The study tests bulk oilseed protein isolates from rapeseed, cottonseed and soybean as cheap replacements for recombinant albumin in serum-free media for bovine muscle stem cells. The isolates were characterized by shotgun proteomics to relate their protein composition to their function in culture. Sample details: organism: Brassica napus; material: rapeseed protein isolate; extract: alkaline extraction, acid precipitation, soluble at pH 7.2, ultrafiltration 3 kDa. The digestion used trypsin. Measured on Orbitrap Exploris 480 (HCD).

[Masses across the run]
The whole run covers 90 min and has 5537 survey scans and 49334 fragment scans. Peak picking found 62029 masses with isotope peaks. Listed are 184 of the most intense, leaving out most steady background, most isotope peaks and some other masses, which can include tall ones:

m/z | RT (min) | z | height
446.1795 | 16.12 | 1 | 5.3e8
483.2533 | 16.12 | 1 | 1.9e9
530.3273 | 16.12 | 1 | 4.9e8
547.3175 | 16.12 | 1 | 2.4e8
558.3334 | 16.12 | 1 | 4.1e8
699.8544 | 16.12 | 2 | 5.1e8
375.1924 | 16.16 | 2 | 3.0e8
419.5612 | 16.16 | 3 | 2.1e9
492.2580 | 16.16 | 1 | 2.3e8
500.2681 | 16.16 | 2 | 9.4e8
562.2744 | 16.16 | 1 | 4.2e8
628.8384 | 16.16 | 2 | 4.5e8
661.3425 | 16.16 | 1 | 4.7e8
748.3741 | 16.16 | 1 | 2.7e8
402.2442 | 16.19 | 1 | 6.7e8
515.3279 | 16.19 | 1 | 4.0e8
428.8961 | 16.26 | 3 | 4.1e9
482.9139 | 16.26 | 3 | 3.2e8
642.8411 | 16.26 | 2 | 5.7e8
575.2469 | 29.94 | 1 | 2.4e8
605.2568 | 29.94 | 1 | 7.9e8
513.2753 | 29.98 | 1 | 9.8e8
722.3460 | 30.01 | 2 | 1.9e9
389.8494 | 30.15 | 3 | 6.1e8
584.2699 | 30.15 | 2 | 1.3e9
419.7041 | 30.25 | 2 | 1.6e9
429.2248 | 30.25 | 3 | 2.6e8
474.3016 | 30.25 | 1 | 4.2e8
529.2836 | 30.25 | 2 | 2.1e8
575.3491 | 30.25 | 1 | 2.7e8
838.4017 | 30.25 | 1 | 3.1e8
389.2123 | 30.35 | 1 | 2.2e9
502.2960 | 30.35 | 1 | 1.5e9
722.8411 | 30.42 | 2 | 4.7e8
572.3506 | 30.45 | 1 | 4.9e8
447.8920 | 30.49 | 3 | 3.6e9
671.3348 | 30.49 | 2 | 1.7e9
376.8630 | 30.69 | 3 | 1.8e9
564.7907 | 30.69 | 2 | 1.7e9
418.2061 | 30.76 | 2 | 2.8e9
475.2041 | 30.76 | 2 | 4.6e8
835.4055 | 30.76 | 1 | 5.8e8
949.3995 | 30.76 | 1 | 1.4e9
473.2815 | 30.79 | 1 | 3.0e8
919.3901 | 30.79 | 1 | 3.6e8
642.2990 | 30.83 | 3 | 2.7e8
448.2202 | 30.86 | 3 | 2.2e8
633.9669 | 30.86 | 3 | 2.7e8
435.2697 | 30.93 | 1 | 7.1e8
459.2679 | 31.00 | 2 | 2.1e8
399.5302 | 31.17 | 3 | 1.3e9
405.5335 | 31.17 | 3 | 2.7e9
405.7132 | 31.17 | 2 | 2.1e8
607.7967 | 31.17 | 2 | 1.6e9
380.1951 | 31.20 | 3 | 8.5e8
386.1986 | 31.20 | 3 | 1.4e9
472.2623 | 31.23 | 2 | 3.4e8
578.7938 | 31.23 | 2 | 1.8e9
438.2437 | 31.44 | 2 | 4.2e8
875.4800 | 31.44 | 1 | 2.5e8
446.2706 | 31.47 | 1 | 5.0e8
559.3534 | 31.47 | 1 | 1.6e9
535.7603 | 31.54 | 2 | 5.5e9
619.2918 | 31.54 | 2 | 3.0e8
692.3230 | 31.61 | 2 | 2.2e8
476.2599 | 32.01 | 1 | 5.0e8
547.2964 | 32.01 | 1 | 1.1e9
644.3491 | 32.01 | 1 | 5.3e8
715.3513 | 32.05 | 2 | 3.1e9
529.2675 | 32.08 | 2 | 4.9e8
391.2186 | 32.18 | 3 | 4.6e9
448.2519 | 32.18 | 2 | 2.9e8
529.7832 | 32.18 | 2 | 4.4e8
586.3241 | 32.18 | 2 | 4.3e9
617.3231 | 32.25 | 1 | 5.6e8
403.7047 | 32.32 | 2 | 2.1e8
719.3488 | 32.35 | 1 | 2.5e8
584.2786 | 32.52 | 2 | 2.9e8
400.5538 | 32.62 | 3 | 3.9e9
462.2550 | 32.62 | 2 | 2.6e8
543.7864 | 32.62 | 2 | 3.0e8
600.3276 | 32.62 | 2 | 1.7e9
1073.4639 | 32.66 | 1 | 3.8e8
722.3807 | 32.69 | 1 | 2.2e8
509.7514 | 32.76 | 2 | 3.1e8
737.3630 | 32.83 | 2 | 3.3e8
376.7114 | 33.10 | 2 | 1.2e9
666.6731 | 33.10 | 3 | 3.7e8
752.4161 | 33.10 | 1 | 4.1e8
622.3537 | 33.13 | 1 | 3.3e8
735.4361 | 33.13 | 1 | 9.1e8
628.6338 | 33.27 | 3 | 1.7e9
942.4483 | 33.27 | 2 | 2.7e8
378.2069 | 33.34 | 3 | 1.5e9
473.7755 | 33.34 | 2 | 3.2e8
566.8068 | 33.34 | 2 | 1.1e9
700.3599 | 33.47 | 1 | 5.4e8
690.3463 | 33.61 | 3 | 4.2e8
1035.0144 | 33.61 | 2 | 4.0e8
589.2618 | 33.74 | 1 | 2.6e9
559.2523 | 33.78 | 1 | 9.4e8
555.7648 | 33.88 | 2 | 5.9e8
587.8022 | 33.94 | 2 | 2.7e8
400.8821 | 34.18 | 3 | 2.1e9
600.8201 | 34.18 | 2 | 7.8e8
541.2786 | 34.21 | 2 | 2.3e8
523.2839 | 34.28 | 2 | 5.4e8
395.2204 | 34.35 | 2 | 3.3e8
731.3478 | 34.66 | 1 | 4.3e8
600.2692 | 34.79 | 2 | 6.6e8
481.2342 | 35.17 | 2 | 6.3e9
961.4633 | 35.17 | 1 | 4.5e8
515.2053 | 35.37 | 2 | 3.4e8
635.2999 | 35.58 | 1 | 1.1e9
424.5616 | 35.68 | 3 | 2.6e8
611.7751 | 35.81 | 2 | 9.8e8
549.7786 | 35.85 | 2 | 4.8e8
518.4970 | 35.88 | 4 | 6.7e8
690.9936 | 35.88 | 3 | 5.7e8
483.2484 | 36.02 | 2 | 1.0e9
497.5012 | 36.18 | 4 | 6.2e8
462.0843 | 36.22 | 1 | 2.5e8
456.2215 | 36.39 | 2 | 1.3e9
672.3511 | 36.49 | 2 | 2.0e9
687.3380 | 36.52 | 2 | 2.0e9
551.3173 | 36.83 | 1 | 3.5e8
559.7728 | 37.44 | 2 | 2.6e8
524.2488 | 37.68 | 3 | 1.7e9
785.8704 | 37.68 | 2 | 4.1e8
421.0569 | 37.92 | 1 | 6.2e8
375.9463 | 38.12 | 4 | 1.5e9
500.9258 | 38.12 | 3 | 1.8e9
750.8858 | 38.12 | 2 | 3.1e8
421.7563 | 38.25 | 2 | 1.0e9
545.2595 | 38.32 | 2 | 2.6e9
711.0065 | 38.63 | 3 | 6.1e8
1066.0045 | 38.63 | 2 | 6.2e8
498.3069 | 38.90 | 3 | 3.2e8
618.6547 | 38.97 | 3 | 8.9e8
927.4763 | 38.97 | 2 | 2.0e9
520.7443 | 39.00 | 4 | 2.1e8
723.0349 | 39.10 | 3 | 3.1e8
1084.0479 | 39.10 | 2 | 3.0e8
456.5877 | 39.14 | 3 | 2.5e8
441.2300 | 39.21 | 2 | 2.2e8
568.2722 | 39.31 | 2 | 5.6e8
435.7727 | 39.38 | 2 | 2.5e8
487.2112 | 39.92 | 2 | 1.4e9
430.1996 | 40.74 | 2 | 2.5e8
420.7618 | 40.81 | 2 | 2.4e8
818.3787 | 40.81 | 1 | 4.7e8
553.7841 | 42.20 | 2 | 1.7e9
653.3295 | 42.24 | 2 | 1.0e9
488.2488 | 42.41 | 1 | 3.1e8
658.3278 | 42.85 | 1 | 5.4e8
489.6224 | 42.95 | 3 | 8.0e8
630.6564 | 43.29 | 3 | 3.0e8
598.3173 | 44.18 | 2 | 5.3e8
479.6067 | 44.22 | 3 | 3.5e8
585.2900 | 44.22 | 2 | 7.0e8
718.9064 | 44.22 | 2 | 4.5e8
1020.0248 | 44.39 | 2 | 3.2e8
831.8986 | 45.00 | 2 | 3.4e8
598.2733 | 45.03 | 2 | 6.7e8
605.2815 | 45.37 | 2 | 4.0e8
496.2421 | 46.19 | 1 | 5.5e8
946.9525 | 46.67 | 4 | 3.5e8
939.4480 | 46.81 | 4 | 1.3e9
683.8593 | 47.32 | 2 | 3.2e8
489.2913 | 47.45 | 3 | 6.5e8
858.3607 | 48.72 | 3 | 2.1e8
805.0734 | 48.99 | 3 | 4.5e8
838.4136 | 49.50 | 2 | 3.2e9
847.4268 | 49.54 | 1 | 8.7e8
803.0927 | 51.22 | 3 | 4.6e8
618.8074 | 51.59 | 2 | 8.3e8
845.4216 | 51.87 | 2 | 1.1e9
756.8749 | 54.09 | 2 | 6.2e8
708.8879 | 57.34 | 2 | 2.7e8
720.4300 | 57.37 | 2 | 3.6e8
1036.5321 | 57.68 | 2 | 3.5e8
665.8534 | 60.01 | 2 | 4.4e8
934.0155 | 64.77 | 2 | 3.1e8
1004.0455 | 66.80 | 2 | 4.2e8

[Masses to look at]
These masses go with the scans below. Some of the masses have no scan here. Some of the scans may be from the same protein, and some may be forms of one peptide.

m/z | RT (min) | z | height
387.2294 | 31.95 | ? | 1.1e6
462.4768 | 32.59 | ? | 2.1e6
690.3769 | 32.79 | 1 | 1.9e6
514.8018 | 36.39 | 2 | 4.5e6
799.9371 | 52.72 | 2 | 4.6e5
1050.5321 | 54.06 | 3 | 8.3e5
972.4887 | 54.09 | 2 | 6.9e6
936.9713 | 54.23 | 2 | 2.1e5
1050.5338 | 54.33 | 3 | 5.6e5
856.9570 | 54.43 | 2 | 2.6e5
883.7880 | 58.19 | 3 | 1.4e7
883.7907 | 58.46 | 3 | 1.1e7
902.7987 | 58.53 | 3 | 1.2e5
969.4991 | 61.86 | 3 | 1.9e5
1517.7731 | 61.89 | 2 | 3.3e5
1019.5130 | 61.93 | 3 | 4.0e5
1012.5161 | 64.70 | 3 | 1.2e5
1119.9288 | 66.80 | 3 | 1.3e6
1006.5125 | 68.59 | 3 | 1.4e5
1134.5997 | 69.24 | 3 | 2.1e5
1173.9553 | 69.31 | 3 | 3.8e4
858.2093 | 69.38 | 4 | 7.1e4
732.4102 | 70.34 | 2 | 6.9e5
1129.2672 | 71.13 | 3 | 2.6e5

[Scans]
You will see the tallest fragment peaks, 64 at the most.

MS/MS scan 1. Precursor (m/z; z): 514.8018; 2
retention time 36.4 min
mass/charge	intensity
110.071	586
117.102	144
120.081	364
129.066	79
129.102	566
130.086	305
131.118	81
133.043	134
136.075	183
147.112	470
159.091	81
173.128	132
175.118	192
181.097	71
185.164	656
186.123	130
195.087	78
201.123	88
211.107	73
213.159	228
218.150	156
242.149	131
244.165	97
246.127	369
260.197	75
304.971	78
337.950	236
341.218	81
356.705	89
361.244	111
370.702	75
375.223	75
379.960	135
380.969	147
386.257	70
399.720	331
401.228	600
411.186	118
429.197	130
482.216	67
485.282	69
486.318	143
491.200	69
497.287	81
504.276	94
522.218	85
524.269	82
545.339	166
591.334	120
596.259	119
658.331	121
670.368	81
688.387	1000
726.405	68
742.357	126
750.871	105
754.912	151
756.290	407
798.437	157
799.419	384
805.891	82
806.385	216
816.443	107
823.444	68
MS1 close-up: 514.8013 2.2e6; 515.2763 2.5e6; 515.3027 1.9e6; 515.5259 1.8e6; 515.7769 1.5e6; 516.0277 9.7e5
ID: VLQPTETIK
Probability: 0.99
Peak annotations:
147.112 y_1
260.197 y_2
361.244 y_3
591.334 y_5
688.387 y_6
816.443 y_7
213.159 b_2
341.218 b_3
129.102 y_1-H2O
130.086 y_1-NH3
798.437 y_7-H2O
799.419 y_7-NH3
399.720 y_7-H2O++
185.164 a_2
429.197 internal PTET

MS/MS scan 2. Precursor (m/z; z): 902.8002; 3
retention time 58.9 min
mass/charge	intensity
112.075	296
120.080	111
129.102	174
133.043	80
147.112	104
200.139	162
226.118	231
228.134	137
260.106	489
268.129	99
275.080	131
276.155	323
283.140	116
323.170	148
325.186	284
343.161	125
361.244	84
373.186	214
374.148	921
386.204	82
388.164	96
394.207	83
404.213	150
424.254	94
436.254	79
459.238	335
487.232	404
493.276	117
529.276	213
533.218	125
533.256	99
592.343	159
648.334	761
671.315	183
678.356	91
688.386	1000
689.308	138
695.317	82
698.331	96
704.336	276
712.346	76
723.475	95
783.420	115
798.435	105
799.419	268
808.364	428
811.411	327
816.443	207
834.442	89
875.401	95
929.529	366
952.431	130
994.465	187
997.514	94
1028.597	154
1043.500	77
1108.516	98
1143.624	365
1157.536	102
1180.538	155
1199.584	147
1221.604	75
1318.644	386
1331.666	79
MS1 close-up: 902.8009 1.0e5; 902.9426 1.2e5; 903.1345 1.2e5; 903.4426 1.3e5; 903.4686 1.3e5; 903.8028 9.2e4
ID: GVPPQLGNAC[Carbamidomethyl]NLDNLDVLQPTETIK
Probability: 0.50
Next best: GVPPQIGNAC[Carbamidomethyl]NLDNLDVLQPTETIK 0.50
Leucine and isoleucine cannot be told apart here.
Peak annotations for the first candidate:
147.112 y_1
361.244 y_3
688.386 y_6
816.443 y_7
929.529 y_8
1028.597 y_9
1143.624 y_10
592.343 b_6
834.442 b_9
1108.516 b_11
1221.604 b_12
798.435 y_7-H2O
799.419 y_7-NH3
129.102 a_2
323.170 internal PPQ
343.161 internal NLD
388.164 internal C[Carbamidomethyl]NL
436.254 internal PPQL
493.276 internal PPQLG
133.043 imm C(cam)

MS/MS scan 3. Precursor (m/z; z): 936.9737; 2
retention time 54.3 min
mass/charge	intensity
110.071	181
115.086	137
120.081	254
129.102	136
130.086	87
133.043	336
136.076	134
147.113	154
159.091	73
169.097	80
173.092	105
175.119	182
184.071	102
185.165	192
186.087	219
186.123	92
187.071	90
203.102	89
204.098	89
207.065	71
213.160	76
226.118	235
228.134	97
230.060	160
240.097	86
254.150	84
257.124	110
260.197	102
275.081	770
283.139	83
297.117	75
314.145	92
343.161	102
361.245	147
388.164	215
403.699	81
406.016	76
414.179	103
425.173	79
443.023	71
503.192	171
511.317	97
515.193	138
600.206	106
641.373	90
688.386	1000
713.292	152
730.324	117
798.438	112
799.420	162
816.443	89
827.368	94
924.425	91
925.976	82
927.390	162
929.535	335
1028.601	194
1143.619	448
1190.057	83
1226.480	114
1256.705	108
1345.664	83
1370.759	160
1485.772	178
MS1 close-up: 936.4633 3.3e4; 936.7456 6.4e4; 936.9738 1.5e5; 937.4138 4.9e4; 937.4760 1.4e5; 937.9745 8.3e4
Compared with scan 1, this peptide measures about 844.34 Da heavier. Shared peaks include that scan's y_1, y_2, y_3, y_6 and y_7.
ID: C[Carbamidomethyl]NLDNLDVLQPTETIK
Probability: 0.99
Peak annotations:
147.113 y_1
260.197 y_2
361.245 y_3
688.386 y_6
816.443 y_7
929.535 y_8
1028.601 y_9
1143.619 y_10
1256.705 y_11
1370.759 y_12
1485.772 y_13
275.081 b_2
388.164 b_3
503.192 b_4
730.324 b_6
129.102 y_1-H2O
130.086 y_1-NH3
798.438 y_7-H2O
799.420 y_7-NH3
600.206 b_5-NH3
713.292 b_6-NH3
927.390 b_8-NH3
133.043 a_1
185.165 internal VL-CO
213.160 internal VL
226.118 internal QP
228.134 internal NL
343.161 internal NLD

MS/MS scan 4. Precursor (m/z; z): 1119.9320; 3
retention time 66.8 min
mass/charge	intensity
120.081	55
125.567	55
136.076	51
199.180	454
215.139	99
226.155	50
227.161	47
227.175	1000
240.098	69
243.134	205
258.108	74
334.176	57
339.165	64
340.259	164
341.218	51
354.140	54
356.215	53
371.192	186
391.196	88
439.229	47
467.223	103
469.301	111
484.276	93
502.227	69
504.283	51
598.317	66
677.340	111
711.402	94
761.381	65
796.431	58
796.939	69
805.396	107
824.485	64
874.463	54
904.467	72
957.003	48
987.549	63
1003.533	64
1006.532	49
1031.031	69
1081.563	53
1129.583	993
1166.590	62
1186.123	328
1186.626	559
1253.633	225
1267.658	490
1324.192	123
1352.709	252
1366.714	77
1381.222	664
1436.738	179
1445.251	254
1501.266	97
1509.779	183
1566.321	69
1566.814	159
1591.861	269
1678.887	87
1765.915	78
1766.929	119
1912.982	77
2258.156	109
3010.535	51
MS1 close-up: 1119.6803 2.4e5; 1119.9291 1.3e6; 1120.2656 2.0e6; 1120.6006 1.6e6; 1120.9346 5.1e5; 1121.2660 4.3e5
ID: LIIEQGGLYLPTFFSSPKISYVVQGMGISGR
Probability: 0.99
Peak annotations:
677.340 y_7
805.396 y_8
904.467 y_9
1003.533 y_10
1166.590 y_11
1253.633 y_12
1366.714 y_13
1591.861 y_15
796.431 y_15++
1678.887 y_16
1765.915 y_17
1912.982 y_18
957.003 y_18++
2258.156 y_21
1129.583 y_21++
1186.123 y_22++
1267.658 y_23++
1324.192 y_24++
1352.709 y_25++
1381.222 y_26++
1445.251 y_27++
1509.779 y_28++
1566.321 y_29++
227.175 b_2
340.259 b_3
469.301 b_4
711.402 b_7
824.485 b_8
987.549 b_9
1766.929 b_16
874.463 y_17-H2O++
1436.738 y_27-NH3++
1501.266 y_28-NH3++
199.180 a_2
215.139 internal IE-CO
226.155 internal PK
240.098 internal EQ-H2O
243.134 internal IE
258.108 internal EQ
334.176 internal GLY
356.215 internal IIE
371.192 internal IEQ
391.196 internal GGLY
484.276 internal IIEQ
120.081 imm F
136.076 imm Y
796.939 y_15++ iso1
1186.626 y_22++ iso1
1566.814 y_29++ iso1

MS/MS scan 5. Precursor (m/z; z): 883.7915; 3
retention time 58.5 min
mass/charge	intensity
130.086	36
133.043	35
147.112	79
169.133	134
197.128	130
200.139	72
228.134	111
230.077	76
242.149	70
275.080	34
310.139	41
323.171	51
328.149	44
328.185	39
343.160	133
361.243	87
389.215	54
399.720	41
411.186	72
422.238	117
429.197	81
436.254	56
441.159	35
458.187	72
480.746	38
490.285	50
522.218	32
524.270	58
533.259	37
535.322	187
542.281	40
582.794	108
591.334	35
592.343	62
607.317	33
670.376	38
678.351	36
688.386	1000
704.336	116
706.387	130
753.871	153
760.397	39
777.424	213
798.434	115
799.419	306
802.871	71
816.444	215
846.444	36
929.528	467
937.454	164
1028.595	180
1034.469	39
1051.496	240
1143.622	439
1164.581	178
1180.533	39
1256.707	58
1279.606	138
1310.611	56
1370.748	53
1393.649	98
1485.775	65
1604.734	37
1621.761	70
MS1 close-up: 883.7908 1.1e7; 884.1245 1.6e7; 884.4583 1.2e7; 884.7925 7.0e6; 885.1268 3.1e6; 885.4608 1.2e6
ID: VPPQLGNAC[Carbamidomethyl]NLDNLDVLQPTETIK
Probability: 0.45
Next best: VPPQIGNAC[Carbamidomethyl]NLDNLDVLQPTETIK 0.45; PVPQLGNAC[Carbamidomethyl]NLDNLDVLQPTETIK 0.10
Peak annotations for the first candidate:
147.112 y_1
361.243 y_3
490.285 y_4
591.334 y_5
688.386 y_6
816.444 y_7
929.528 y_8
1028.595 y_9
1143.622 y_10
1256.707 y_11
1370.748 y_12
1485.775 y_13
197.128 b_2
422.238 b_4
535.322 b_5
592.343 b_6
706.387 b_7
777.424 b_8
937.454 b_9
1051.496 b_10
1164.581 b_11
1279.606 b_12
1393.649 b_13
1621.761 b_15
130.086 y_1-NH3
670.376 y_6-H2O
798.434 y_7-H2O
799.419 y_7-NH3
399.720 y_7-H2O++
760.397 b_8-NH3
1034.469 b_10-NH3
1604.734 b_15-NH3
169.133 a_2
200.139 internal NL-CO
228.134 internal NL
230.077 internal DN
242.149 internal QL
275.080 internal C[Carbamidomethyl]N
310.139 internal PTE-H2O
323.171 internal PPQ
328.149 internal PTE
328.185 internal LDV
343.160 internal NLD
429.197 internal PTET
436.254 internal PPQL
458.187 internal DNLD
542.281 internal PTETI
607.317 internal PPQLGN
133.043 imm C(cam)

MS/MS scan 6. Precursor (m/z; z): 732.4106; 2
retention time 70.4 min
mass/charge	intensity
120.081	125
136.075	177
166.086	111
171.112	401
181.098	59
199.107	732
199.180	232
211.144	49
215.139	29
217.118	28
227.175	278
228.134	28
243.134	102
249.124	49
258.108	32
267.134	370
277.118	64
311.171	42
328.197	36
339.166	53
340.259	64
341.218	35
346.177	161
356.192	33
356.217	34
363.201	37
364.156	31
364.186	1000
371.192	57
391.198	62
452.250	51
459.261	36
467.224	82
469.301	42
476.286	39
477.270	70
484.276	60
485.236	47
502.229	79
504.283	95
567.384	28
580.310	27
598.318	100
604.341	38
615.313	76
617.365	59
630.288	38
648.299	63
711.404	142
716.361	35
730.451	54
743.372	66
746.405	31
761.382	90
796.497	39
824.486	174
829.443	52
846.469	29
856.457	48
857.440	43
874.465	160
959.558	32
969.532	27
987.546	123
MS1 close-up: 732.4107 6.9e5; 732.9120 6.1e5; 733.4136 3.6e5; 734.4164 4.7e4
Compared with scan 4, this peptide measures about 1893.97 Da lighter. The peaks in common include scan 4's b_2, b_3, b_4, b_7, b_8 and b_9. Shifted by that mass: scan 4's y_21 to 364.186 (y_3 here).
ID: LIIEQGGLYLPTF
Probability: 0.99
Peak annotations:
166.086 y_1
267.134 y_2
364.186 y_3
477.270 y_4
227.175 b_2
340.259 b_3
469.301 b_4
711.404 b_7
824.486 b_8
987.546 b_9
249.124 y_2-H2O
346.177 y_3-H2O
459.261 y_4-H2O
969.532 b_9-H2O
199.180 a_2
796.497 a_8
959.558 a_9
171.112 internal GL
181.098 internal PT-H2O
199.107 internal PT
211.144 internal LP
215.139 internal IE-CO
228.134 internal GGL
243.134 internal IE
258.108 internal EQ
356.192 internal QGGL
356.217 internal IIE
371.192 internal IEQ
391.198 internal GGLY
484.276 internal IIEQ
120.081 imm F
136.075 imm Y

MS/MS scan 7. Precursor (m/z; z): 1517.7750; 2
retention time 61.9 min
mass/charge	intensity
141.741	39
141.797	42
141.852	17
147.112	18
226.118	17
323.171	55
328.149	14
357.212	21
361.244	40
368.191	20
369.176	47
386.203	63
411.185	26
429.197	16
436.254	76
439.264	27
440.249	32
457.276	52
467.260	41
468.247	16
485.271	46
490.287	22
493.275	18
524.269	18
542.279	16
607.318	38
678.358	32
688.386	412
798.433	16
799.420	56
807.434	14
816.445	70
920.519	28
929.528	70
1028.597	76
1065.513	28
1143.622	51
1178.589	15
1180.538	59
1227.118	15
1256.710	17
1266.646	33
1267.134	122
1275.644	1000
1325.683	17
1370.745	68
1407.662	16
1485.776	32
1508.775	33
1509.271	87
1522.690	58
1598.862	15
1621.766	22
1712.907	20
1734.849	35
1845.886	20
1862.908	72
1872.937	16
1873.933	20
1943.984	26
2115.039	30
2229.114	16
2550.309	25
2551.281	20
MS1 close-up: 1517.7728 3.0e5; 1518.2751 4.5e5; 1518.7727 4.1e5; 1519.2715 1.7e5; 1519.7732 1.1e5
ID: QSLGVPPQLGNAC[Carbamidomethyl]NLDNLDVLQPTETIK
Probability: 0.50
Next best: QSLGVPPQIGNAC[Carbamidomethyl]NLDNLDVLQPTETIK 0.50
Leucine and isoleucine cannot be told apart here.
Peak annotations for the first candidate:
147.112 y_1
361.244 y_3
490.287 y_4
688.386 y_6
816.445 y_7
929.528 y_8
1028.597 y_9
1143.622 y_10
1256.710 y_11
1370.745 y_12
1485.776 y_13
1598.862 y_14
1712.907 y_15
1872.937 y_16
1943.984 y_17
2115.039 y_19
1178.589 y_21++
1227.118 y_22++
1275.644 y_23++
386.203 b_4
485.271 b_5
807.434 b_8
920.519 b_9
798.433 y_7-H2O
799.420 y_7-NH3
1266.646 y_23-H2O++
1267.134 y_23-NH3++
368.191 b_4-H2O
369.176 b_4-NH3
467.260 b_5-H2O
468.247 b_5-NH3
1873.933 b_18-H2O
457.276 a_5
1508.775 precursor-H2O++
1509.271 precursor-NH3++
226.118 internal PQ
323.171 internal PPQ
328.149 internal PTE
357.212 internal SLGV
429.197 internal PTET
436.254 internal PPQL
440.249 internal LQPT
493.275 internal PPQLG
542.279 internal PTETI
607.318 internal PPQLGN

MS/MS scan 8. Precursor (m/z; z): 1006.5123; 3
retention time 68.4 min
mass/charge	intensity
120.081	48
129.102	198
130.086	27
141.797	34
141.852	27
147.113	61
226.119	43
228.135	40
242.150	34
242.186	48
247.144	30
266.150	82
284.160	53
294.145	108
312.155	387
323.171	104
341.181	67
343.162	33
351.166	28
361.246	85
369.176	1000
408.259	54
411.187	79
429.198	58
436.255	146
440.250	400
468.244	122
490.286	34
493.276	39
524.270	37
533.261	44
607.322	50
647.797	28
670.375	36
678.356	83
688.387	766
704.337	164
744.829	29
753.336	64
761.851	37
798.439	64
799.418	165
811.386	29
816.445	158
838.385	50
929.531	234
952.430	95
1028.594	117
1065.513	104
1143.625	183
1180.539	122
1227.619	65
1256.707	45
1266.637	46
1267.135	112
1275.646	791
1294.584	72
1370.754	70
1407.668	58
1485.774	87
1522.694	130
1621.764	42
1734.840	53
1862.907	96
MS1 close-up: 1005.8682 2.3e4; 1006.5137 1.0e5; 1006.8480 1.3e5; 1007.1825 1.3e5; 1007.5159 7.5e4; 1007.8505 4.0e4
ID: [Gln->pyro-Glu]-QSLGVPPQLGNAC[Carbamidomethyl]NLDNLDVLQPTETIK
Probability: 0.50
Next best: [Gln->pyro-Glu]-QSLGVPPQIGNAC[Carbamidomethyl]NLDNLDVLQPTETIK 0.50
Leucine and isoleucine cannot be told apart here.
Peak annotations for the first candidate:
147.113 y_1
361.246 y_3
490.286 y_4
688.387 y_6
816.445 y_7
929.531 y_8
1028.594 y_9
1143.625 y_10
1256.707 y_11
1370.754 y_12
1485.774 y_13
1275.646 y_23++
312.155 b_3
369.176 b_4
468.244 b_5
129.102 y_1-H2O
130.086 y_1-NH3
242.186 y_2-H2O
670.375 y_6-H2O
798.439 y_7-H2O
799.418 y_7-NH3
1266.637 y_23-H2O++
1267.135 y_23-NH3++
294.145 b_3-H2O
351.166 b_4-H2O
284.160 a_3
341.181 a_4
440.250 a_5
226.119 internal PQ
228.135 internal NL
242.150 internal QL
323.171 internal PPQ
343.162 internal NLD
429.198 internal PTET
436.255 internal PPQL
493.276 internal PPQLG
607.322 internal PPQLGN

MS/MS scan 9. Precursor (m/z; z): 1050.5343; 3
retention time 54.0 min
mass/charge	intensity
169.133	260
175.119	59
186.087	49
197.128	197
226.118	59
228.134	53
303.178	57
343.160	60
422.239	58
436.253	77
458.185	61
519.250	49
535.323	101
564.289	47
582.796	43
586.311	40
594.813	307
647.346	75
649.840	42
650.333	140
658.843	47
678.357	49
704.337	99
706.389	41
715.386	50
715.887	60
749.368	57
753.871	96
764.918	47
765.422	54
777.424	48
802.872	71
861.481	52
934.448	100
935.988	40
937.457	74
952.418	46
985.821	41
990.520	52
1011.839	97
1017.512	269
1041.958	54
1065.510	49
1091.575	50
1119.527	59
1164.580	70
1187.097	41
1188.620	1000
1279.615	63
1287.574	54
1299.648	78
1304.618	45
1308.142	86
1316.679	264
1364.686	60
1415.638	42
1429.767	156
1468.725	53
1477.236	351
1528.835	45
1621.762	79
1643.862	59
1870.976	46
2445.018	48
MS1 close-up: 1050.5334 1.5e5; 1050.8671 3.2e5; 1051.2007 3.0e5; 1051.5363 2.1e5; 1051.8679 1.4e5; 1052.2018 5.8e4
ID: VPPQLGNAC[Carbamidomethyl]NLDNLDVLQPTETIKSEAGR
Probability: 0.50
Next best: VPPQIGNAC[Carbamidomethyl]NLDNLDVLQPTETIKSEAGR 0.50
Leucine and isoleucine cannot be told apart here.
Peak annotations for the first candidate:
175.119 y_1
303.178 y_3
519.250 y_5
647.346 y_6
861.481 y_8
990.520 y_9
1091.575 y_10
1188.620 y_11
594.813 y_11++
1316.679 y_12
658.843 y_12++
1429.767 y_13
715.386 y_13++
1528.835 y_14
764.918 y_14++
1643.862 y_15
1870.976 y_17
935.988 y_17++
1187.097 y_21++
1308.142 y_24++
1364.686 y_25++
1477.236 y_27++
1017.512 y_28+++
197.128 b_2
422.239 b_4
535.323 b_5
706.389 b_7
777.424 b_8
937.457 b_9
1164.580 b_11
1279.615 b_12
1621.762 b_15
1299.648 y_12-NH3
649.840 y_12-H2O++
650.333 y_12-NH3++
1468.725 y_27-NH3++
169.133 a_2
186.087 internal NA
226.118 internal PQ
228.134 internal NL
343.160 internal NLD
436.253 internal PPQL
458.185 internal DNLD
715.887 y_13++ iso1
765.422 y_14++ iso1

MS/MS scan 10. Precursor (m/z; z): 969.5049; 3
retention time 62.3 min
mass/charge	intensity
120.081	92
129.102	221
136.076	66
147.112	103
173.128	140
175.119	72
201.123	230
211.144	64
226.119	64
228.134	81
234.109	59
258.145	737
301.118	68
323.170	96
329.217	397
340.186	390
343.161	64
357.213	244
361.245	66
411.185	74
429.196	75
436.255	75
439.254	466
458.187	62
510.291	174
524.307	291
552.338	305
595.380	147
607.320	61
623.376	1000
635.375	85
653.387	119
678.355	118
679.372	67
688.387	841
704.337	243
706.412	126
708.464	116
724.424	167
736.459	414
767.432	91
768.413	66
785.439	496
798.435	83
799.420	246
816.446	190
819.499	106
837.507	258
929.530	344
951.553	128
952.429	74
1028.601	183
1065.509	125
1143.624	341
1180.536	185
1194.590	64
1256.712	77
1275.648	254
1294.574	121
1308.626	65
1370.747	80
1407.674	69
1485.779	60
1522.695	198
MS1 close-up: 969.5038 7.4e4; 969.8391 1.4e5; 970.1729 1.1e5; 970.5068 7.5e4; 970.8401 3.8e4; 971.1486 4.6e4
ID: SLGVPPQLGNAC[Carbamidomethyl]NLDNLDVLQPTETIK
Probability: 0.50
Next best: SLGVPPQIGNAC[Carbamidomethyl]NLDNLDVLQPTETIK 0.50
Leucine and isoleucine cannot be told apart here.
Peak annotations for the first candidate:
147.112 y_1
361.245 y_3
688.387 y_6
816.446 y_7
929.530 y_8
1028.601 y_9
1143.624 y_10
1256.712 y_11
1370.747 y_12
1485.779 y_13
1275.648 y_23++
201.123 b_2
258.145 b_3
357.213 b_4
679.372 b_7
1194.590 b_12
1308.626 b_13
129.102 y_1-H2O
798.435 y_7-H2O
799.420 y_7-NH3
436.255 b_5-H2O
173.128 a_2
329.217 a_4
323.170 internal PPQ
343.161 internal NLD
429.196 internal PTET
458.187 internal DNLD
607.320 internal PPQLGN

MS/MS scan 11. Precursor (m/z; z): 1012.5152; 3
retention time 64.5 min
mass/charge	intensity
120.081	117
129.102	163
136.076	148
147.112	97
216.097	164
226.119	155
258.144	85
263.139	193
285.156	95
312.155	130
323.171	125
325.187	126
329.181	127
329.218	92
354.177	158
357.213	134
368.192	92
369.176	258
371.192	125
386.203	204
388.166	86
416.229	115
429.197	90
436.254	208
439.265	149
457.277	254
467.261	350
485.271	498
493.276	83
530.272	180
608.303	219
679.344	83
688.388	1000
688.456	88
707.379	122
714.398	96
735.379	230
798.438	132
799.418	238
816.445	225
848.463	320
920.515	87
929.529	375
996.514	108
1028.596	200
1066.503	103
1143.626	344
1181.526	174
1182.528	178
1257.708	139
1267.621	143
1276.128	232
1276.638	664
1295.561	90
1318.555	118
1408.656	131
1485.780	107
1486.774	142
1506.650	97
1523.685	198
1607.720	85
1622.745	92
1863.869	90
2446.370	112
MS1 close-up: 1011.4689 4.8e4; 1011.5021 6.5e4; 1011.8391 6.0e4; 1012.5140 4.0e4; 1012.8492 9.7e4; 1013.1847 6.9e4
ID: QSLGVPPQLGN[Deamidated]AC[Carbamidomethyl]NLDNLDVLQPTETIK
Probability: 0.30
Next best: QSLGVPPQLGNAC[Carbamidomethyl]N[Deamidated]LDNLDVLQPTETIK 0.30; QSLGVPPQLGNAC[Carbamidomethyl]NLDN[Deamidated]LDVLQPTETIK 0.15; QSLGVPPQIGNAC[Carbamidomethyl]NLDN[Deamidated]LDVLQPTETIK 0.15
Peak annotations for the first candidate:
147.112 y_1
688.388 y_6
816.445 y_7
929.529 y_8
1028.596 y_9
1143.626 y_10
1485.780 y_13
1276.128 y_23++
216.097 b_2
329.181 b_3
386.203 b_4
485.271 b_5
920.515 b_9
129.102 y_1-H2O
798.438 y_7-H2O
799.418 y_7-NH3
1267.621 y_23-NH3++
312.155 b_3-NH3
368.192 b_4-H2O
369.176 b_4-NH3
467.261 b_5-H2O
457.277 a_5
226.119 internal PQ
258.144 internal SLG
323.171 internal PPQ
357.213 internal SLGV
388.166 internal C[Carbamidomethyl]NL
429.197 internal PTET
436.254 internal PPQL
493.276 internal PPQLG
608.303 internal PPQLGN[Deamidated]
1276.638 y_23++ iso1
1486.774 y_13 iso1

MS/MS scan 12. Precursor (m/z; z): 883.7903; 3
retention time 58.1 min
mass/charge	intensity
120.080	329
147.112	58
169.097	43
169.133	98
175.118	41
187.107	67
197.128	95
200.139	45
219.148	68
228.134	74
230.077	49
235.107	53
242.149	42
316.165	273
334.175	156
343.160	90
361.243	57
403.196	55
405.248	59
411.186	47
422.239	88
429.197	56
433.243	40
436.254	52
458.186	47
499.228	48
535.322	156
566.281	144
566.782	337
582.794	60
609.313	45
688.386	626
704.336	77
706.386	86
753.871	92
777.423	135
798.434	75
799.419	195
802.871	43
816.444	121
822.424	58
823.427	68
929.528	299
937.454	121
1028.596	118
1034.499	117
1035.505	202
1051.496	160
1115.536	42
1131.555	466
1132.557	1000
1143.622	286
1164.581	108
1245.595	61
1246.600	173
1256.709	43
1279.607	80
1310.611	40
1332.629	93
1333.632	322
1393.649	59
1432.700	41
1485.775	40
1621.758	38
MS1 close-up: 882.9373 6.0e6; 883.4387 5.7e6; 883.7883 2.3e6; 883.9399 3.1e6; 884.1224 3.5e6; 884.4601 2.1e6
ID: VPPQLGNAC[Carbamidomethyl]NLDNLDVLQPTETIK
Probability: 0.50
Next best: VPPQIGNAC[Carbamidomethyl]NLDNLDVLQPTETIK 0.50
Leucine and isoleucine cannot be told apart here.
Peak annotations for the first candidate:
147.112 y_1
361.243 y_3
688.386 y_6
816.444 y_7
929.528 y_8
1028.596 y_9
1143.622 y_10
1256.709 y_11
1485.775 y_13
197.128 b_2
422.239 b_4
535.322 b_5
706.386 b_7
777.423 b_8
937.454 b_9
1051.496 b_10
1164.581 b_11
1279.607 b_12
1393.649 b_13
1621.758 b_15
798.434 y_7-H2O
799.419 y_7-NH3
169.133 a_2
343.160 internal NLD
429.197 internal PTET
436.254 internal PPQL
458.186 internal DNLD

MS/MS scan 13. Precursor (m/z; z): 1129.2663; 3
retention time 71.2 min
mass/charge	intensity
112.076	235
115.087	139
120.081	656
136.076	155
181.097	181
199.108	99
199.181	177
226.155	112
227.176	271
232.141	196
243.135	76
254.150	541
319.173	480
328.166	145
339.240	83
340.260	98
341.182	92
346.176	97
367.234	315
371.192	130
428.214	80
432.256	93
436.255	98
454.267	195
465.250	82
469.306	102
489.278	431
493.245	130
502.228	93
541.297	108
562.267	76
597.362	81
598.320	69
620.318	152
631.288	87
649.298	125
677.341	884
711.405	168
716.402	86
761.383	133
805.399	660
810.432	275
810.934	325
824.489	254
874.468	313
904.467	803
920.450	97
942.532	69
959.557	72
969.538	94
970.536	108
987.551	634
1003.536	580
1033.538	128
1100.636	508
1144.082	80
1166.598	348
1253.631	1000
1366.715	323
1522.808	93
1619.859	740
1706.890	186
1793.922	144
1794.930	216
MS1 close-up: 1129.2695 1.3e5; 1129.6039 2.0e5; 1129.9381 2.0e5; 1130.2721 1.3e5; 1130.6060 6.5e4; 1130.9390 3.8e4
Against scan 4, the neutral mass is about 28.00 Da heavier. Recurring here: that scan's b_9, y_7, y_8, y_9, y_10, y_11, y_12 and y_13. Shifted by that mass, divided by the ion's charge: that scan's y_15 to 1619.859, y_15++ to 810.432, y_16 to 1706.890, y_17 to 1793.922.
ID: LIIEQGGLYLPTFFSSPK[Formyl]ISYVVQGMGISGR
Probability: 0.90
Peak annotations:
232.141 y_2
319.173 y_3
432.256 y_4
489.278 y_5
620.318 y_6
677.341 y_7
805.399 y_8
904.467 y_9
1003.536 y_10
1166.598 y_11
1253.631 y_12
1366.715 y_13
1522.808 y_14
1619.859 y_15
810.432 y_15++
1706.890 y_16
1793.922 y_17
227.176 b_2
340.260 b_3
469.306 b_4
597.362 b_5
711.405 b_7
824.489 b_8
987.551 b_9
1100.636 b_10
969.538 b_9-H2O
199.181 a_2
959.557 a_9
181.097 internal PT-H2O
199.108 internal PT
226.155 internal PK[Formyl]-CO
243.135 internal IE
254.150 internal PK[Formyl]
328.166 internal PTF-H2O
341.182 internal SPK[Formyl]
346.176 internal PTF
367.234 internal PK[Formyl]I
371.192 internal IEQ
428.214 internal IEQG
454.267 internal SPK[Formyl]I
493.245 internal PTFF
716.402 internal PK[Formyl]ISYV
120.081 imm F
136.076 imm Y
810.934 y_15++ iso1
970.536 b_9-H2O iso1
1794.930 y_17 iso1

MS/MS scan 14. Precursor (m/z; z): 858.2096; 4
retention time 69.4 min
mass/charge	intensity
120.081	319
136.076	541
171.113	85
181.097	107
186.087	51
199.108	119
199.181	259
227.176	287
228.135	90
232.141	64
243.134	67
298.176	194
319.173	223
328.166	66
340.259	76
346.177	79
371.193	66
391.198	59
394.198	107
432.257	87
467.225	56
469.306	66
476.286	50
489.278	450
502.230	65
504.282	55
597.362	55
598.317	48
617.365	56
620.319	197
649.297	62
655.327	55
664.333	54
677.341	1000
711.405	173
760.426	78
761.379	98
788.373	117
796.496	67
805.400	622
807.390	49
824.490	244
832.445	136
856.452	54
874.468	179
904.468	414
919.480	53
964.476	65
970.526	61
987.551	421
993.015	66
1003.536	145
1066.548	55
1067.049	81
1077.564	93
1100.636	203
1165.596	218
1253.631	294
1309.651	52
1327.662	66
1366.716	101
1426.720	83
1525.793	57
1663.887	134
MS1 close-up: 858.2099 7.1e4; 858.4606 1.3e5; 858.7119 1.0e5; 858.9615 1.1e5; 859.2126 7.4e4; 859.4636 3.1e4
Compared with scan 4, the neutral mass is about 72.04 Da heavier. The peaks in common include scan 4's b_8, b_9, y_7, y_8, y_9, y_10, y_12 and y_13. Moved by the same mass, divided by the ion's charge: that scan's y_15 to 1663.887, y_15++ to 832.445, y_18++ to 993.015, y_21++ to 1165.596.
ID: LIIEQGGLYLPTFFSSPK[Lactyl]ISYVVQGMGISGR
Probability: 0.70
Peak annotations:
232.141 y_2
319.173 y_3
432.257 y_4
489.278 y_5
620.319 y_6
677.341 y_7
805.400 y_8
904.468 y_9
1003.536 y_10
1253.631 y_12
1366.716 y_13
1663.887 y_15
832.445 y_15++
919.480 y_17++
993.015 y_18++
1066.548 y_19++
1165.596 y_21++
227.176 b_2
340.259 b_3
469.306 b_4
597.362 b_5
711.405 b_7
824.490 b_8
987.551 b_9
1100.636 b_10
788.373 y_8-NH3
394.198 y_8-H2O++
970.526 b_9-NH3
199.181 a_2
796.496 a_8
171.113 internal GL
181.097 internal PT-H2O
186.087 internal QG
199.108 internal PT
228.135 internal VQ
243.134 internal IE
298.176 internal PK[Lactyl]
328.166 internal PTF-H2O
346.177 internal PTF
371.193 internal IEQ
391.198 internal GGLY
760.426 internal PK[Lactyl]ISYV
120.081 imm F
136.076 imm Y
1067.049 y_19++ iso1

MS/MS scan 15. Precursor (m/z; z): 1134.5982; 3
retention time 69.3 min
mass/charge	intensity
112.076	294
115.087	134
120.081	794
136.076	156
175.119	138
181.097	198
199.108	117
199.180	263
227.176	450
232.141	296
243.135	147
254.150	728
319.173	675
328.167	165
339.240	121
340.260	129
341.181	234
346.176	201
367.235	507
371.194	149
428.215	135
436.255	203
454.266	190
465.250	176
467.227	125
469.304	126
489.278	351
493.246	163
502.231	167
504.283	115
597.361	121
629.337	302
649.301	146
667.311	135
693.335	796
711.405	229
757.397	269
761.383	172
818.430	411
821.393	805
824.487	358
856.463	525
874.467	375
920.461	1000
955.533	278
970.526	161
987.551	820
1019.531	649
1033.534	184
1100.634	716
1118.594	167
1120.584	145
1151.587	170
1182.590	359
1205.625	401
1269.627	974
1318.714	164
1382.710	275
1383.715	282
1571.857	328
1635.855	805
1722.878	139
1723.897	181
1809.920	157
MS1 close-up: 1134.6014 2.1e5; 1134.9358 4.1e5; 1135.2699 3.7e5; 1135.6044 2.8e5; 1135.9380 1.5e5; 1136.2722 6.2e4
Against scan 13, the neutral mass is about 16.00 Da heavier. The peaks in common include scan 13's b_5, b_7, b_8, b_9, b_10, y_2, y_3 and y_5. Moved by the same mass: scan 13's y_7 to 693.335, y_8 to 821.393, y_9 to 920.461, y_10 to 1019.531, y_11 to 1182.590.
ID: LIIEQGGLYLPTFFSSPK[Formyl]ISYVVQGM[Oxidation]GISGR
Probability: 0.90
Peak annotations:
175.119 y_1
232.141 y_2
319.173 y_3
489.278 y_5
693.335 y_7
821.393 y_8
920.461 y_9
1019.531 y_10
1182.590 y_11
1269.627 y_12
1382.710 y_13
1635.855 y_15
818.430 y_15++
1722.878 y_16
1809.920 y_17
1151.587 y_21++
227.176 b_2
340.260 b_3
469.304 b_4
597.361 b_5
711.405 b_7
824.487 b_8
987.551 b_9
1100.634 b_10
629.337 y_7-CH4SO
757.397 y_8-CH4SO
856.463 y_9-CH4SO
955.533 y_10-CH4SO
1118.594 y_11-CH4SO
1205.625 y_12-CH4SO
1318.714 y_13-CH4SO
1571.857 y_15-CH4SO
970.526 b_9-NH3
199.180 a_2
181.097 internal PT-H2O
199.108 internal PT
243.135 internal IE
254.150 internal PK[Formyl]
328.167 internal PTF-H2O
341.181 internal SPK[Formyl]
346.176 internal PTF
367.235 internal PK[Formyl]I
371.194 internal IEQ
428.215 internal IEQG
454.266 internal SPK[Formyl]I
493.246 internal PTFF
667.311 internal PTFFSS
120.081 imm F
136.076 imm Y
1383.715 y_13 iso1

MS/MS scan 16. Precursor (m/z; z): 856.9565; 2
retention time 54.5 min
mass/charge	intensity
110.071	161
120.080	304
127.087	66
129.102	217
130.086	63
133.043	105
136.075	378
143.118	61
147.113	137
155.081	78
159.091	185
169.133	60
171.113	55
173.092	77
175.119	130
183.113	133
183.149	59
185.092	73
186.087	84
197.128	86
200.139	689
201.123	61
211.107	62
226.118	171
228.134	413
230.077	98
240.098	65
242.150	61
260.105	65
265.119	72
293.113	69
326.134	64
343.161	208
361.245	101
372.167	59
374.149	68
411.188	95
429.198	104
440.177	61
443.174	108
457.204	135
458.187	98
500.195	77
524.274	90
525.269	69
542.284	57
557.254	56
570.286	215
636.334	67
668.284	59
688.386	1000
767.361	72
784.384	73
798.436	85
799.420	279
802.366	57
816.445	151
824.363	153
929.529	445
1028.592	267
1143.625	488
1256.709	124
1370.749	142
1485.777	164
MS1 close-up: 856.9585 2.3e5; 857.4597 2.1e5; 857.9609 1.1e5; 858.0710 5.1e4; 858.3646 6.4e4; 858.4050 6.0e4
Against scan 3, this peptide measures about 160.03 Da lighter. Shared peaks include that scan's y_6, y_7, y_8, y_9, y_10, y_11, y_12 and y_13. Moved by the same mass: that scan's b_3 to 228.134 (b_2 here), b_4 to 343.161 (b_3 here), b_6 to 570.286 (b_5 here).
ID: NLDNLDVLQPTETIK
Probability: 0.99
Peak annotations:
147.113 y_1
361.245 y_3
688.386 y_6
816.445 y_7
929.529 y_8
1028.592 y_9
1143.625 y_10
1256.709 y_11
1370.749 y_12
1485.777 y_13
228.134 b_2
343.161 b_3
457.204 b_4
570.286 b_5
784.384 b_7
129.102 y_1-H2O
130.086 y_1-NH3
798.436 y_7-H2O
799.420 y_7-NH3
211.107 b_2-NH3
326.134 b_3-NH3
440.177 b_4-NH3
668.284 b_6-NH3
767.361 b_7-NH3
200.139 a_2
226.118 internal QP
230.077 internal DN
242.150 internal LQ
429.198 internal PTET
458.187 internal DNLD
542.284 internal PTETI

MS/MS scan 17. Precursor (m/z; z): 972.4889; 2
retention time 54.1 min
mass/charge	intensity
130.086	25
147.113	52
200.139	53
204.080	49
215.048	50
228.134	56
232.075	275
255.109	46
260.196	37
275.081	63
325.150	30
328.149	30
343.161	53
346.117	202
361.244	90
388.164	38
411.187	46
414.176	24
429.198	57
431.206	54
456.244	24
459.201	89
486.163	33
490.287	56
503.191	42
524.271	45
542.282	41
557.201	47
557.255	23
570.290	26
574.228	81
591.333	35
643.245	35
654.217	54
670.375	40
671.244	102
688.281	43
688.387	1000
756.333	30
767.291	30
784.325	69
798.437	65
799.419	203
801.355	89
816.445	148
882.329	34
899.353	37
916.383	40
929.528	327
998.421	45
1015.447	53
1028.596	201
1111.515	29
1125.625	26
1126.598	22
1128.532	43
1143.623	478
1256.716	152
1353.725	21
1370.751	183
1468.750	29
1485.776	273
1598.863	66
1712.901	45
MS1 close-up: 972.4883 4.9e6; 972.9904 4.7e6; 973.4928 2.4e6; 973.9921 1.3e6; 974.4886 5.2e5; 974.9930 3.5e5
Against scan 3, the neutral mass is about 71.03 Da heavier. Recurring here: that scan's y_6, y_7, y_8, y_9, y_10, y_11, y_12 and y_13. Moved by the same mass: that scan's b_2 to 346.117 (b_3 here), b_3 to 459.201 (b_4 here), b_4 to 574.228 (b_5 here), b_6 to 801.355 (b_7 here).
ID: AC[Carbamidomethyl]NLDNLDVLQPTETIK
Probability: 0.99
Peak annotations:
147.113 y_1
260.196 y_2
361.244 y_3
490.287 y_4
591.333 y_5
688.387 y_6
816.445 y_7
929.528 y_8
1028.596 y_9
1143.623 y_10
1256.716 y_11
1370.751 y_12
1485.776 y_13
1598.863 y_14
1712.901 y_15
232.075 b_2
346.117 b_3
459.201 b_4
574.228 b_5
801.355 b_7
916.383 b_8
1015.447 b_9
1128.532 b_10
130.086 y_1-NH3
670.375 y_6-H2O
798.437 y_7-H2O
799.419 y_7-NH3
1126.598 y_10-NH3
1353.725 y_12-NH3
1468.750 y_13-NH3
557.201 b_5-NH3
671.244 b_6-NH3
784.325 b_7-NH3
899.353 b_8-NH3
998.421 b_9-NH3
1111.515 b_10-NH3
204.080 a_2
431.206 a_4
200.139 internal NL-CO
228.134 internal NL
275.081 internal C[Carbamidomethyl]N
328.149 internal PTE
343.161 internal NLD
388.164 internal C[Carbamidomethyl]NL
429.198 internal PTET
456.244 internal LDNL
503.191 internal C[Carbamidomethyl]NLD
542.282 internal PTETI

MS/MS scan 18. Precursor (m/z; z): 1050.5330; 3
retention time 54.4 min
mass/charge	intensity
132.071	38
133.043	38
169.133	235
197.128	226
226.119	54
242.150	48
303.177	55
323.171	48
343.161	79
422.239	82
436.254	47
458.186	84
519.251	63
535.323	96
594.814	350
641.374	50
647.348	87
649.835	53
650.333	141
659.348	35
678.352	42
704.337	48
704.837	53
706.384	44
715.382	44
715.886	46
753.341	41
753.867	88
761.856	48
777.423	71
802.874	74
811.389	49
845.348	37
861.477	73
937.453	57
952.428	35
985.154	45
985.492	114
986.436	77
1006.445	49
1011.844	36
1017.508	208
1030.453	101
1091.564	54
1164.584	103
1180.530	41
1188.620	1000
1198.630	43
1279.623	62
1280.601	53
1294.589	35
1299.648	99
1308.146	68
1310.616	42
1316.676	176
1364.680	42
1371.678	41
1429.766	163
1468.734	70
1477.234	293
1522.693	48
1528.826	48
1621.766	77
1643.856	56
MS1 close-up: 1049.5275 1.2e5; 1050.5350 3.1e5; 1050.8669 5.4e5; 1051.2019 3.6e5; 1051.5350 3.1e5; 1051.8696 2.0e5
ID: VPPQLGNAC[Carbamidomethyl]NLDNLDVLQPTETIKSEAGR
Probability: 0.50
Next best: VPPQIGNAC[Carbamidomethyl]NLDNLDVLQPTETIKSEAGR 0.50
Leucine and isoleucine cannot be told apart here.
Peak annotations for the first candidate:
303.177 y_3
519.251 y_5
647.348 y_6
861.477 y_8
1091.564 y_10
1188.620 y_11
594.814 y_11++
1316.676 y_12
1429.766 y_13
715.382 y_13++
1528.826 y_14
1643.856 y_15
1308.146 y_24++
1364.680 y_25++
1477.234 y_27++
985.154 y_27+++
1017.508 y_28+++
197.128 b_2
422.239 b_4
535.323 b_5
706.384 b_7
777.423 b_8
937.453 b_9
1164.584 b_11
1621.766 b_15
1299.648 y_12-NH3
649.835 y_12-H2O++
650.333 y_12-NH3++
1468.734 y_27-NH3++
169.133 a_2
226.119 internal PQ
242.150 internal QL
323.171 internal PPQ
343.161 internal NLD
436.254 internal PPQL
458.186 internal DNLD
133.043 imm C(cam)
715.886 y_13++ iso1
985.492 y_27+++ iso1

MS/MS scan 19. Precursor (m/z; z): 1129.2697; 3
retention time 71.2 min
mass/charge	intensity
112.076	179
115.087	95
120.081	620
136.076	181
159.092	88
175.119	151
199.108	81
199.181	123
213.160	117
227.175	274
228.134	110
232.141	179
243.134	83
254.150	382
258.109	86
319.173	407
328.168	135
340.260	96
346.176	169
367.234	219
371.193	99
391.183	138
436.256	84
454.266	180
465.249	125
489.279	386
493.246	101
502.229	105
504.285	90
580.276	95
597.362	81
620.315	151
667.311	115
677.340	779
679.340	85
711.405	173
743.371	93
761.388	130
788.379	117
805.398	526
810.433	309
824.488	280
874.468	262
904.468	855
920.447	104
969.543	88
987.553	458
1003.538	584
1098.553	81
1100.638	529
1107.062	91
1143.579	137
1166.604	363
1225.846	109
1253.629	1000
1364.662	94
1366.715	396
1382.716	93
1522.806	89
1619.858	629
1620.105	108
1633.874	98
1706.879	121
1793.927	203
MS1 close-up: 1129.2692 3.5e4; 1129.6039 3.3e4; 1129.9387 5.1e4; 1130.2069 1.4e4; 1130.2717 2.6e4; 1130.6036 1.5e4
Same precursor as scan 13 and at about the same time. Shared peaks include that scan's y_11, y_12, y_13, y_14, y_15, y_15++, y_16 and y_17.
ID: LIIEQGGLYLPTFFSSPK[Formyl]ISYVVQGMGISGR
Probability: 0.90
Peak annotations:
175.119 y_1
232.141 y_2
319.173 y_3
489.279 y_5
620.315 y_6
677.340 y_7
805.398 y_8
904.468 y_9
1003.538 y_10
1166.604 y_11
1253.629 y_12
1366.715 y_13
1522.806 y_14
1619.858 y_15
810.433 y_15++
1706.879 y_16
1793.927 y_17
1143.579 y_21++
227.175 b_2
340.260 b_3
597.362 b_5
711.405 b_7
824.488 b_8
987.553 b_9
1100.638 b_10
788.379 y_8-NH3
969.543 b_9-H2O
199.181 a_2
199.108 internal PT
228.134 internal VQ
243.134 internal IE
254.150 internal PK[Formyl]
258.109 internal EQ
328.168 internal PTF-H2O
346.176 internal PTF
367.234 internal PK[Formyl]I
371.193 internal IEQ
454.266 internal SPK[Formyl]I
493.246 internal PTFF
580.276 internal PTFFS
667.311 internal PTFFSS
120.081 imm F
136.076 imm Y

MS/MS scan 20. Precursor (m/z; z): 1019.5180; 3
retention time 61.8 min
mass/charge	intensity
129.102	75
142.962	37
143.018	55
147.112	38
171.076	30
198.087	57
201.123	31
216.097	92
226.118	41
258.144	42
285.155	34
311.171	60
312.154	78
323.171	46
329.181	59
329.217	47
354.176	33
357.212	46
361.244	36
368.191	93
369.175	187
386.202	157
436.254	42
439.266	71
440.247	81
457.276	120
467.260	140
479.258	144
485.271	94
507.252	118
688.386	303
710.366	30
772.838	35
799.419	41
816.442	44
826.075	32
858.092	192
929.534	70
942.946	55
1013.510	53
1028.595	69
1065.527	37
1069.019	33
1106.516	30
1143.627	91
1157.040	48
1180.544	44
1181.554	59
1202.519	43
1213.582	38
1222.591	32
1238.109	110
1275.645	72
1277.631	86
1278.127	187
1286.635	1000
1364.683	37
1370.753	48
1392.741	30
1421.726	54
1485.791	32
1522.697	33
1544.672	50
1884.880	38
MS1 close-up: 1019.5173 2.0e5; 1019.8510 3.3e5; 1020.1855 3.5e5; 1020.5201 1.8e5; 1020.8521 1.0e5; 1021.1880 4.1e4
ID: QSLGVPPQLGNAC[Carbamidomethyl]NLDNLDVLQPTETIK, carrying a sodium ion in place of a proton (+21.982 Da) at an undetermined site
Probability: 0.45
Next best: QSLGVPPQIGNAC[Carbamidomethyl]NLDNLDVLQPTETIK plus a sodium ion in place of a proton (+21.982 Da), site not determined 0.45
Leucine and isoleucine cannot be told apart here.
Peak annotations for the first candidate:
147.112 y_1
361.244 y_3
688.386 y_6
816.442 y_7
929.534 y_8
1028.595 y_9
1143.627 y_10
1370.753 y_12
1069.019 y_19++
1238.109 y_22++
1286.635 y_23++
1364.683 y_25++
216.097 b_2
329.181 b_3
386.202 b_4
485.271 b_5
129.102 y_1-H2O
799.419 y_7-NH3
1277.631 y_23-H2O++
1278.127 y_23-NH3++
198.087 b_2-H2O
311.171 b_3-H2O
312.154 b_3-NH3
368.191 b_4-H2O
369.175 b_4-NH3
467.260 b_5-H2O
457.276 a_5
1013.510 precursor-H2O+++
201.123 internal SL
226.118 internal PQ
258.144 internal SLG
285.155 internal LGN
323.171 internal PPQ
357.212 internal SLGV
436.254 internal PPQL
440.247 internal LQPT

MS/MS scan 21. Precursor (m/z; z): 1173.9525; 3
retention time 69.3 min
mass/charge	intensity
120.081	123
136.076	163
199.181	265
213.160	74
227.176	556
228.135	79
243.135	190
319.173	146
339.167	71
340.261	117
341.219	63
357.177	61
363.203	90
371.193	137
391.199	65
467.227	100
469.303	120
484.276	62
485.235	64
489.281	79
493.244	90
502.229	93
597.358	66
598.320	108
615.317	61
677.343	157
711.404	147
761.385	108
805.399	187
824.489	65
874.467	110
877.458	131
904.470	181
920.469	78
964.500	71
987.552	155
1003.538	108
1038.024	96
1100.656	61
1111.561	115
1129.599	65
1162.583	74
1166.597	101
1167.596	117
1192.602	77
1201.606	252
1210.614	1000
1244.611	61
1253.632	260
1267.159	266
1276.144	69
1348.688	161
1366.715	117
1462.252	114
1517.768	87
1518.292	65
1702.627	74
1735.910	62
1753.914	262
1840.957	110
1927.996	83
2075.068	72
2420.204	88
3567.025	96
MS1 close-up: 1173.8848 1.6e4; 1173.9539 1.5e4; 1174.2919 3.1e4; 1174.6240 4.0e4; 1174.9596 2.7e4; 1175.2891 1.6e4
ID: no confident match

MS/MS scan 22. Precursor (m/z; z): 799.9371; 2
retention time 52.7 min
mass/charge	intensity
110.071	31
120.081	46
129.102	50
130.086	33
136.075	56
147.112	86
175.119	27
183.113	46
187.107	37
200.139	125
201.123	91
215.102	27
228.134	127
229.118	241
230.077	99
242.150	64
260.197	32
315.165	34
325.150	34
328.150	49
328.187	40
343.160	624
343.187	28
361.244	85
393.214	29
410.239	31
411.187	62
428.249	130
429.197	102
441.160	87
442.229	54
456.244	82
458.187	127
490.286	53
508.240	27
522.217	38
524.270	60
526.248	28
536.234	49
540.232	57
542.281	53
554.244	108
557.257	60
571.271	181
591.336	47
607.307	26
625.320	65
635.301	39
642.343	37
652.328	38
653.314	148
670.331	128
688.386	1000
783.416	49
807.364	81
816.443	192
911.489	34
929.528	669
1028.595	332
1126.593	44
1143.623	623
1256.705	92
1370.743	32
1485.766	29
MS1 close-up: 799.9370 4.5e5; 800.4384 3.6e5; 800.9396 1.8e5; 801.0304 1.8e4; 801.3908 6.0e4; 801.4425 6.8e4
Against scan 16, this peptide measures about 114.04 Da lighter. Recurring here: scan 16's y_6, y_7, y_8, y_9, y_10, y_11, y_12 and y_13. Shifted by that mass: that scan's b_3 to 229.118 (b_2 here), b_4 to 343.160 (b_3 here), b_5 to 456.244 (b_4 here).
ID: LDNLDVLQPTETIK
Probability: 0.99
Peak annotations:
147.112 y_1
260.197 y_2
361.244 y_3
490.286 y_4
591.336 y_5
688.386 y_6
816.443 y_7
929.528 y_8
1028.595 y_9
1143.623 y_10
1256.705 y_11
1370.743 y_12
1485.766 y_13
229.118 b_2
343.160 b_3
456.244 b_4
571.271 b_5
783.416 b_7
911.489 b_8
129.102 y_1-H2O
130.086 y_1-NH3
1126.593 y_10-NH3
325.150 b_3-H2O
554.244 b_5-NH3
652.328 b_6-H2O
653.314 b_6-NH3
201.123 a_2
315.165 a_3
428.249 a_4
187.107 internal DV-CO
200.139 internal NL-CO
215.102 internal DV
228.134 internal NL
230.077 internal DN
242.150 internal LQ
328.150 internal PTE
328.187 internal LDV
429.197 internal PTET
442.229 internal NLDV
458.187 internal DNLD
542.281 internal PTETI

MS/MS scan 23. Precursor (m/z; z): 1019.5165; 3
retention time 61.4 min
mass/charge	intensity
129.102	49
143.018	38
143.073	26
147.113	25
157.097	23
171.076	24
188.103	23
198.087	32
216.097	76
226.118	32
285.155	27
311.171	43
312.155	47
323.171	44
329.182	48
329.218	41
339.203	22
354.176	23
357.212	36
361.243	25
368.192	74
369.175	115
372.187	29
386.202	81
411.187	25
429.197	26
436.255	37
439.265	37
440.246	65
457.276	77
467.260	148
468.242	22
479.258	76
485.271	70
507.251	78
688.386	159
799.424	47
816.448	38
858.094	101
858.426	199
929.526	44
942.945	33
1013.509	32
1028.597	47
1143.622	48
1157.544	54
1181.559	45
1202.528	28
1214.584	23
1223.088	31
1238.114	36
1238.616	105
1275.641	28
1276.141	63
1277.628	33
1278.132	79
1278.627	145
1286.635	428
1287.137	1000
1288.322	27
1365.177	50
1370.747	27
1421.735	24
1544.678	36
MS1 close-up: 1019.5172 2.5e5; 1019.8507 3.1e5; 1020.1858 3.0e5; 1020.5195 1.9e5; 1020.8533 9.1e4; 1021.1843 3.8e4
ID: QSLGVPPQLGNAC[Carbamidomethyl]NLDNLDVLQPTETIK and a sodium ion in place of a proton (+21.982 Da), position not fixed by the fragments
Probability: 0.20
Next best: QSLGVPPQIGNAC[Carbamidomethyl]NLDNLDVLQPTETIK plus a sodium ion in place of a proton (+21.982 Da), site not determined 0.20
Leucine and isoleucine cannot be told apart here.
Peak annotations for the first candidate:
147.113 y_1
361.243 y_3
688.386 y_6
816.448 y_7
929.526 y_8
1028.597 y_9
1143.622 y_10
1370.747 y_12
1238.114 y_22++
1286.635 y_23++
216.097 b_2
329.182 b_3
386.202 b_4
485.271 b_5
129.102 y_1-H2O
799.424 y_7-NH3
1277.628 y_23-H2O++
1278.132 y_23-NH3++
198.087 b_2-H2O
311.171 b_3-H2O
312.155 b_3-NH3
368.192 b_4-H2O
369.175 b_4-NH3
467.260 b_5-H2O
468.242 b_5-NH3
188.103 a_2
457.276 a_5
1013.509 precursor-H2O+++
285.155 internal LGN
323.171 internal PPQ
339.203 internal PQL
357.212 internal SLGV
429.197 internal PTET
436.255 internal PPQL
440.246 internal LQPT
1278.627 y_23-NH3++ iso1
1287.137 y_23++ iso1

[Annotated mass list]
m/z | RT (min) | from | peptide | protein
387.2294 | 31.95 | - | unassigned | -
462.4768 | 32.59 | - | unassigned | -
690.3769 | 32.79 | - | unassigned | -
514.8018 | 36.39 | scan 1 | VLQPTETIK | CRU1
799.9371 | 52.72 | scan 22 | LDNLDVLQPTETIK | CRU1
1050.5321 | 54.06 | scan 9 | VPPQLGNAC[Carbamidomethyl]NLDNLDVLQPTETIKSEAGR (I or L uncertain) | CRU1
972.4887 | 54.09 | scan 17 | AC[Carbamidomethyl]NLDNLDVLQPTETIK | CRU1
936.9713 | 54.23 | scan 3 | C[Carbamidomethyl]NLDNLDVLQPTETIK | CRU1
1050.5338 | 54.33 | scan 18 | VPPQLGNAC[Carbamidomethyl]NLDNLDVLQPTETIKSEAGR (I or L uncertain) | CRU1
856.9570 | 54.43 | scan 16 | NLDNLDVLQPTETIK | CRU1
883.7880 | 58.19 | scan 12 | VPPQLGNAC[Carbamidomethyl]NLDNLDVLQPTETIK (I or L uncertain) | CRU1
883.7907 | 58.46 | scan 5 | VPPQLGNAC[Carbamidomethyl]NLDNLDVLQPTETIK (I or L uncertain) | CRU1
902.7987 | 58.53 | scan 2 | GVPPQLGNAC[Carbamidomethyl]NLDNLDVLQPTETIK (I or L uncertain) | CRU1
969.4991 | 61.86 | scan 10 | SLGVPPQLGNAC[Carbamidomethyl]NLDNLDVLQPTETIK (I or L uncertain) | CRU1
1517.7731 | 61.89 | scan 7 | QSLGVPPQLGNAC[Carbamidomethyl]NLDNLDVLQPTETIK (I or L uncertain) | CRU1
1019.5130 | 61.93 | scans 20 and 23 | QSLGVPPQLGNAC[Carbamidomethyl]NLDNLDVLQPTETIK, carrying a sodium ion in place of a proton (+21.982 Da) at an undetermined site (I or L uncertain) | CRU1
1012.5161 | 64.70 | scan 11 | QSLGVPPQLGN[Deamidated]AC[Carbamidomethyl]NLDNLDVLQPTETIK (site uncertain) | CRU1
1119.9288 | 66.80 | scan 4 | LIIEQGGLYLPTFFSSPKISYVVQGMGISGR | a variant or close relative of CRU1
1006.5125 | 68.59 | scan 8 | [Gln->pyro-Glu]-QSLGVPPQLGNAC[Carbamidomethyl]NLDNLDVLQPTETIK (I or L uncertain) | CRU1
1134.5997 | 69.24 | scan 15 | LIIEQGGLYLPTFFSSPK[Formyl]ISYVVQGM[Oxidation]GISGR | a variant or close relative of CRU1
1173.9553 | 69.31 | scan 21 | unassigned | -
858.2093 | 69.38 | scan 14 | LIIEQGGLYLPTFFSSPK[Lactyl]ISYVVQGMGISGR (uncertain) | a variant or close relative of CRU1, if the peptide is right
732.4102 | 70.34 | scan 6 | LIIEQGGLYLPTF | a variant or close relative of CRU1
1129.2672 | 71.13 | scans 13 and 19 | LIIEQGGLYLPTFFSSPK[Formyl]ISYVVQGMGISGR | a variant or close relative of CRU1

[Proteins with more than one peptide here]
- Scans 1, 2, 3, 4, 5, 6, 7, 8, 9, 10, 11, 12, 13, 15, 16, 17, 18, 19, 20 and 22: 12 peptides of Cruciferin CRU1 (CRU1, P33525) or of its close relatives. Scans 14 and 23 may belong here too.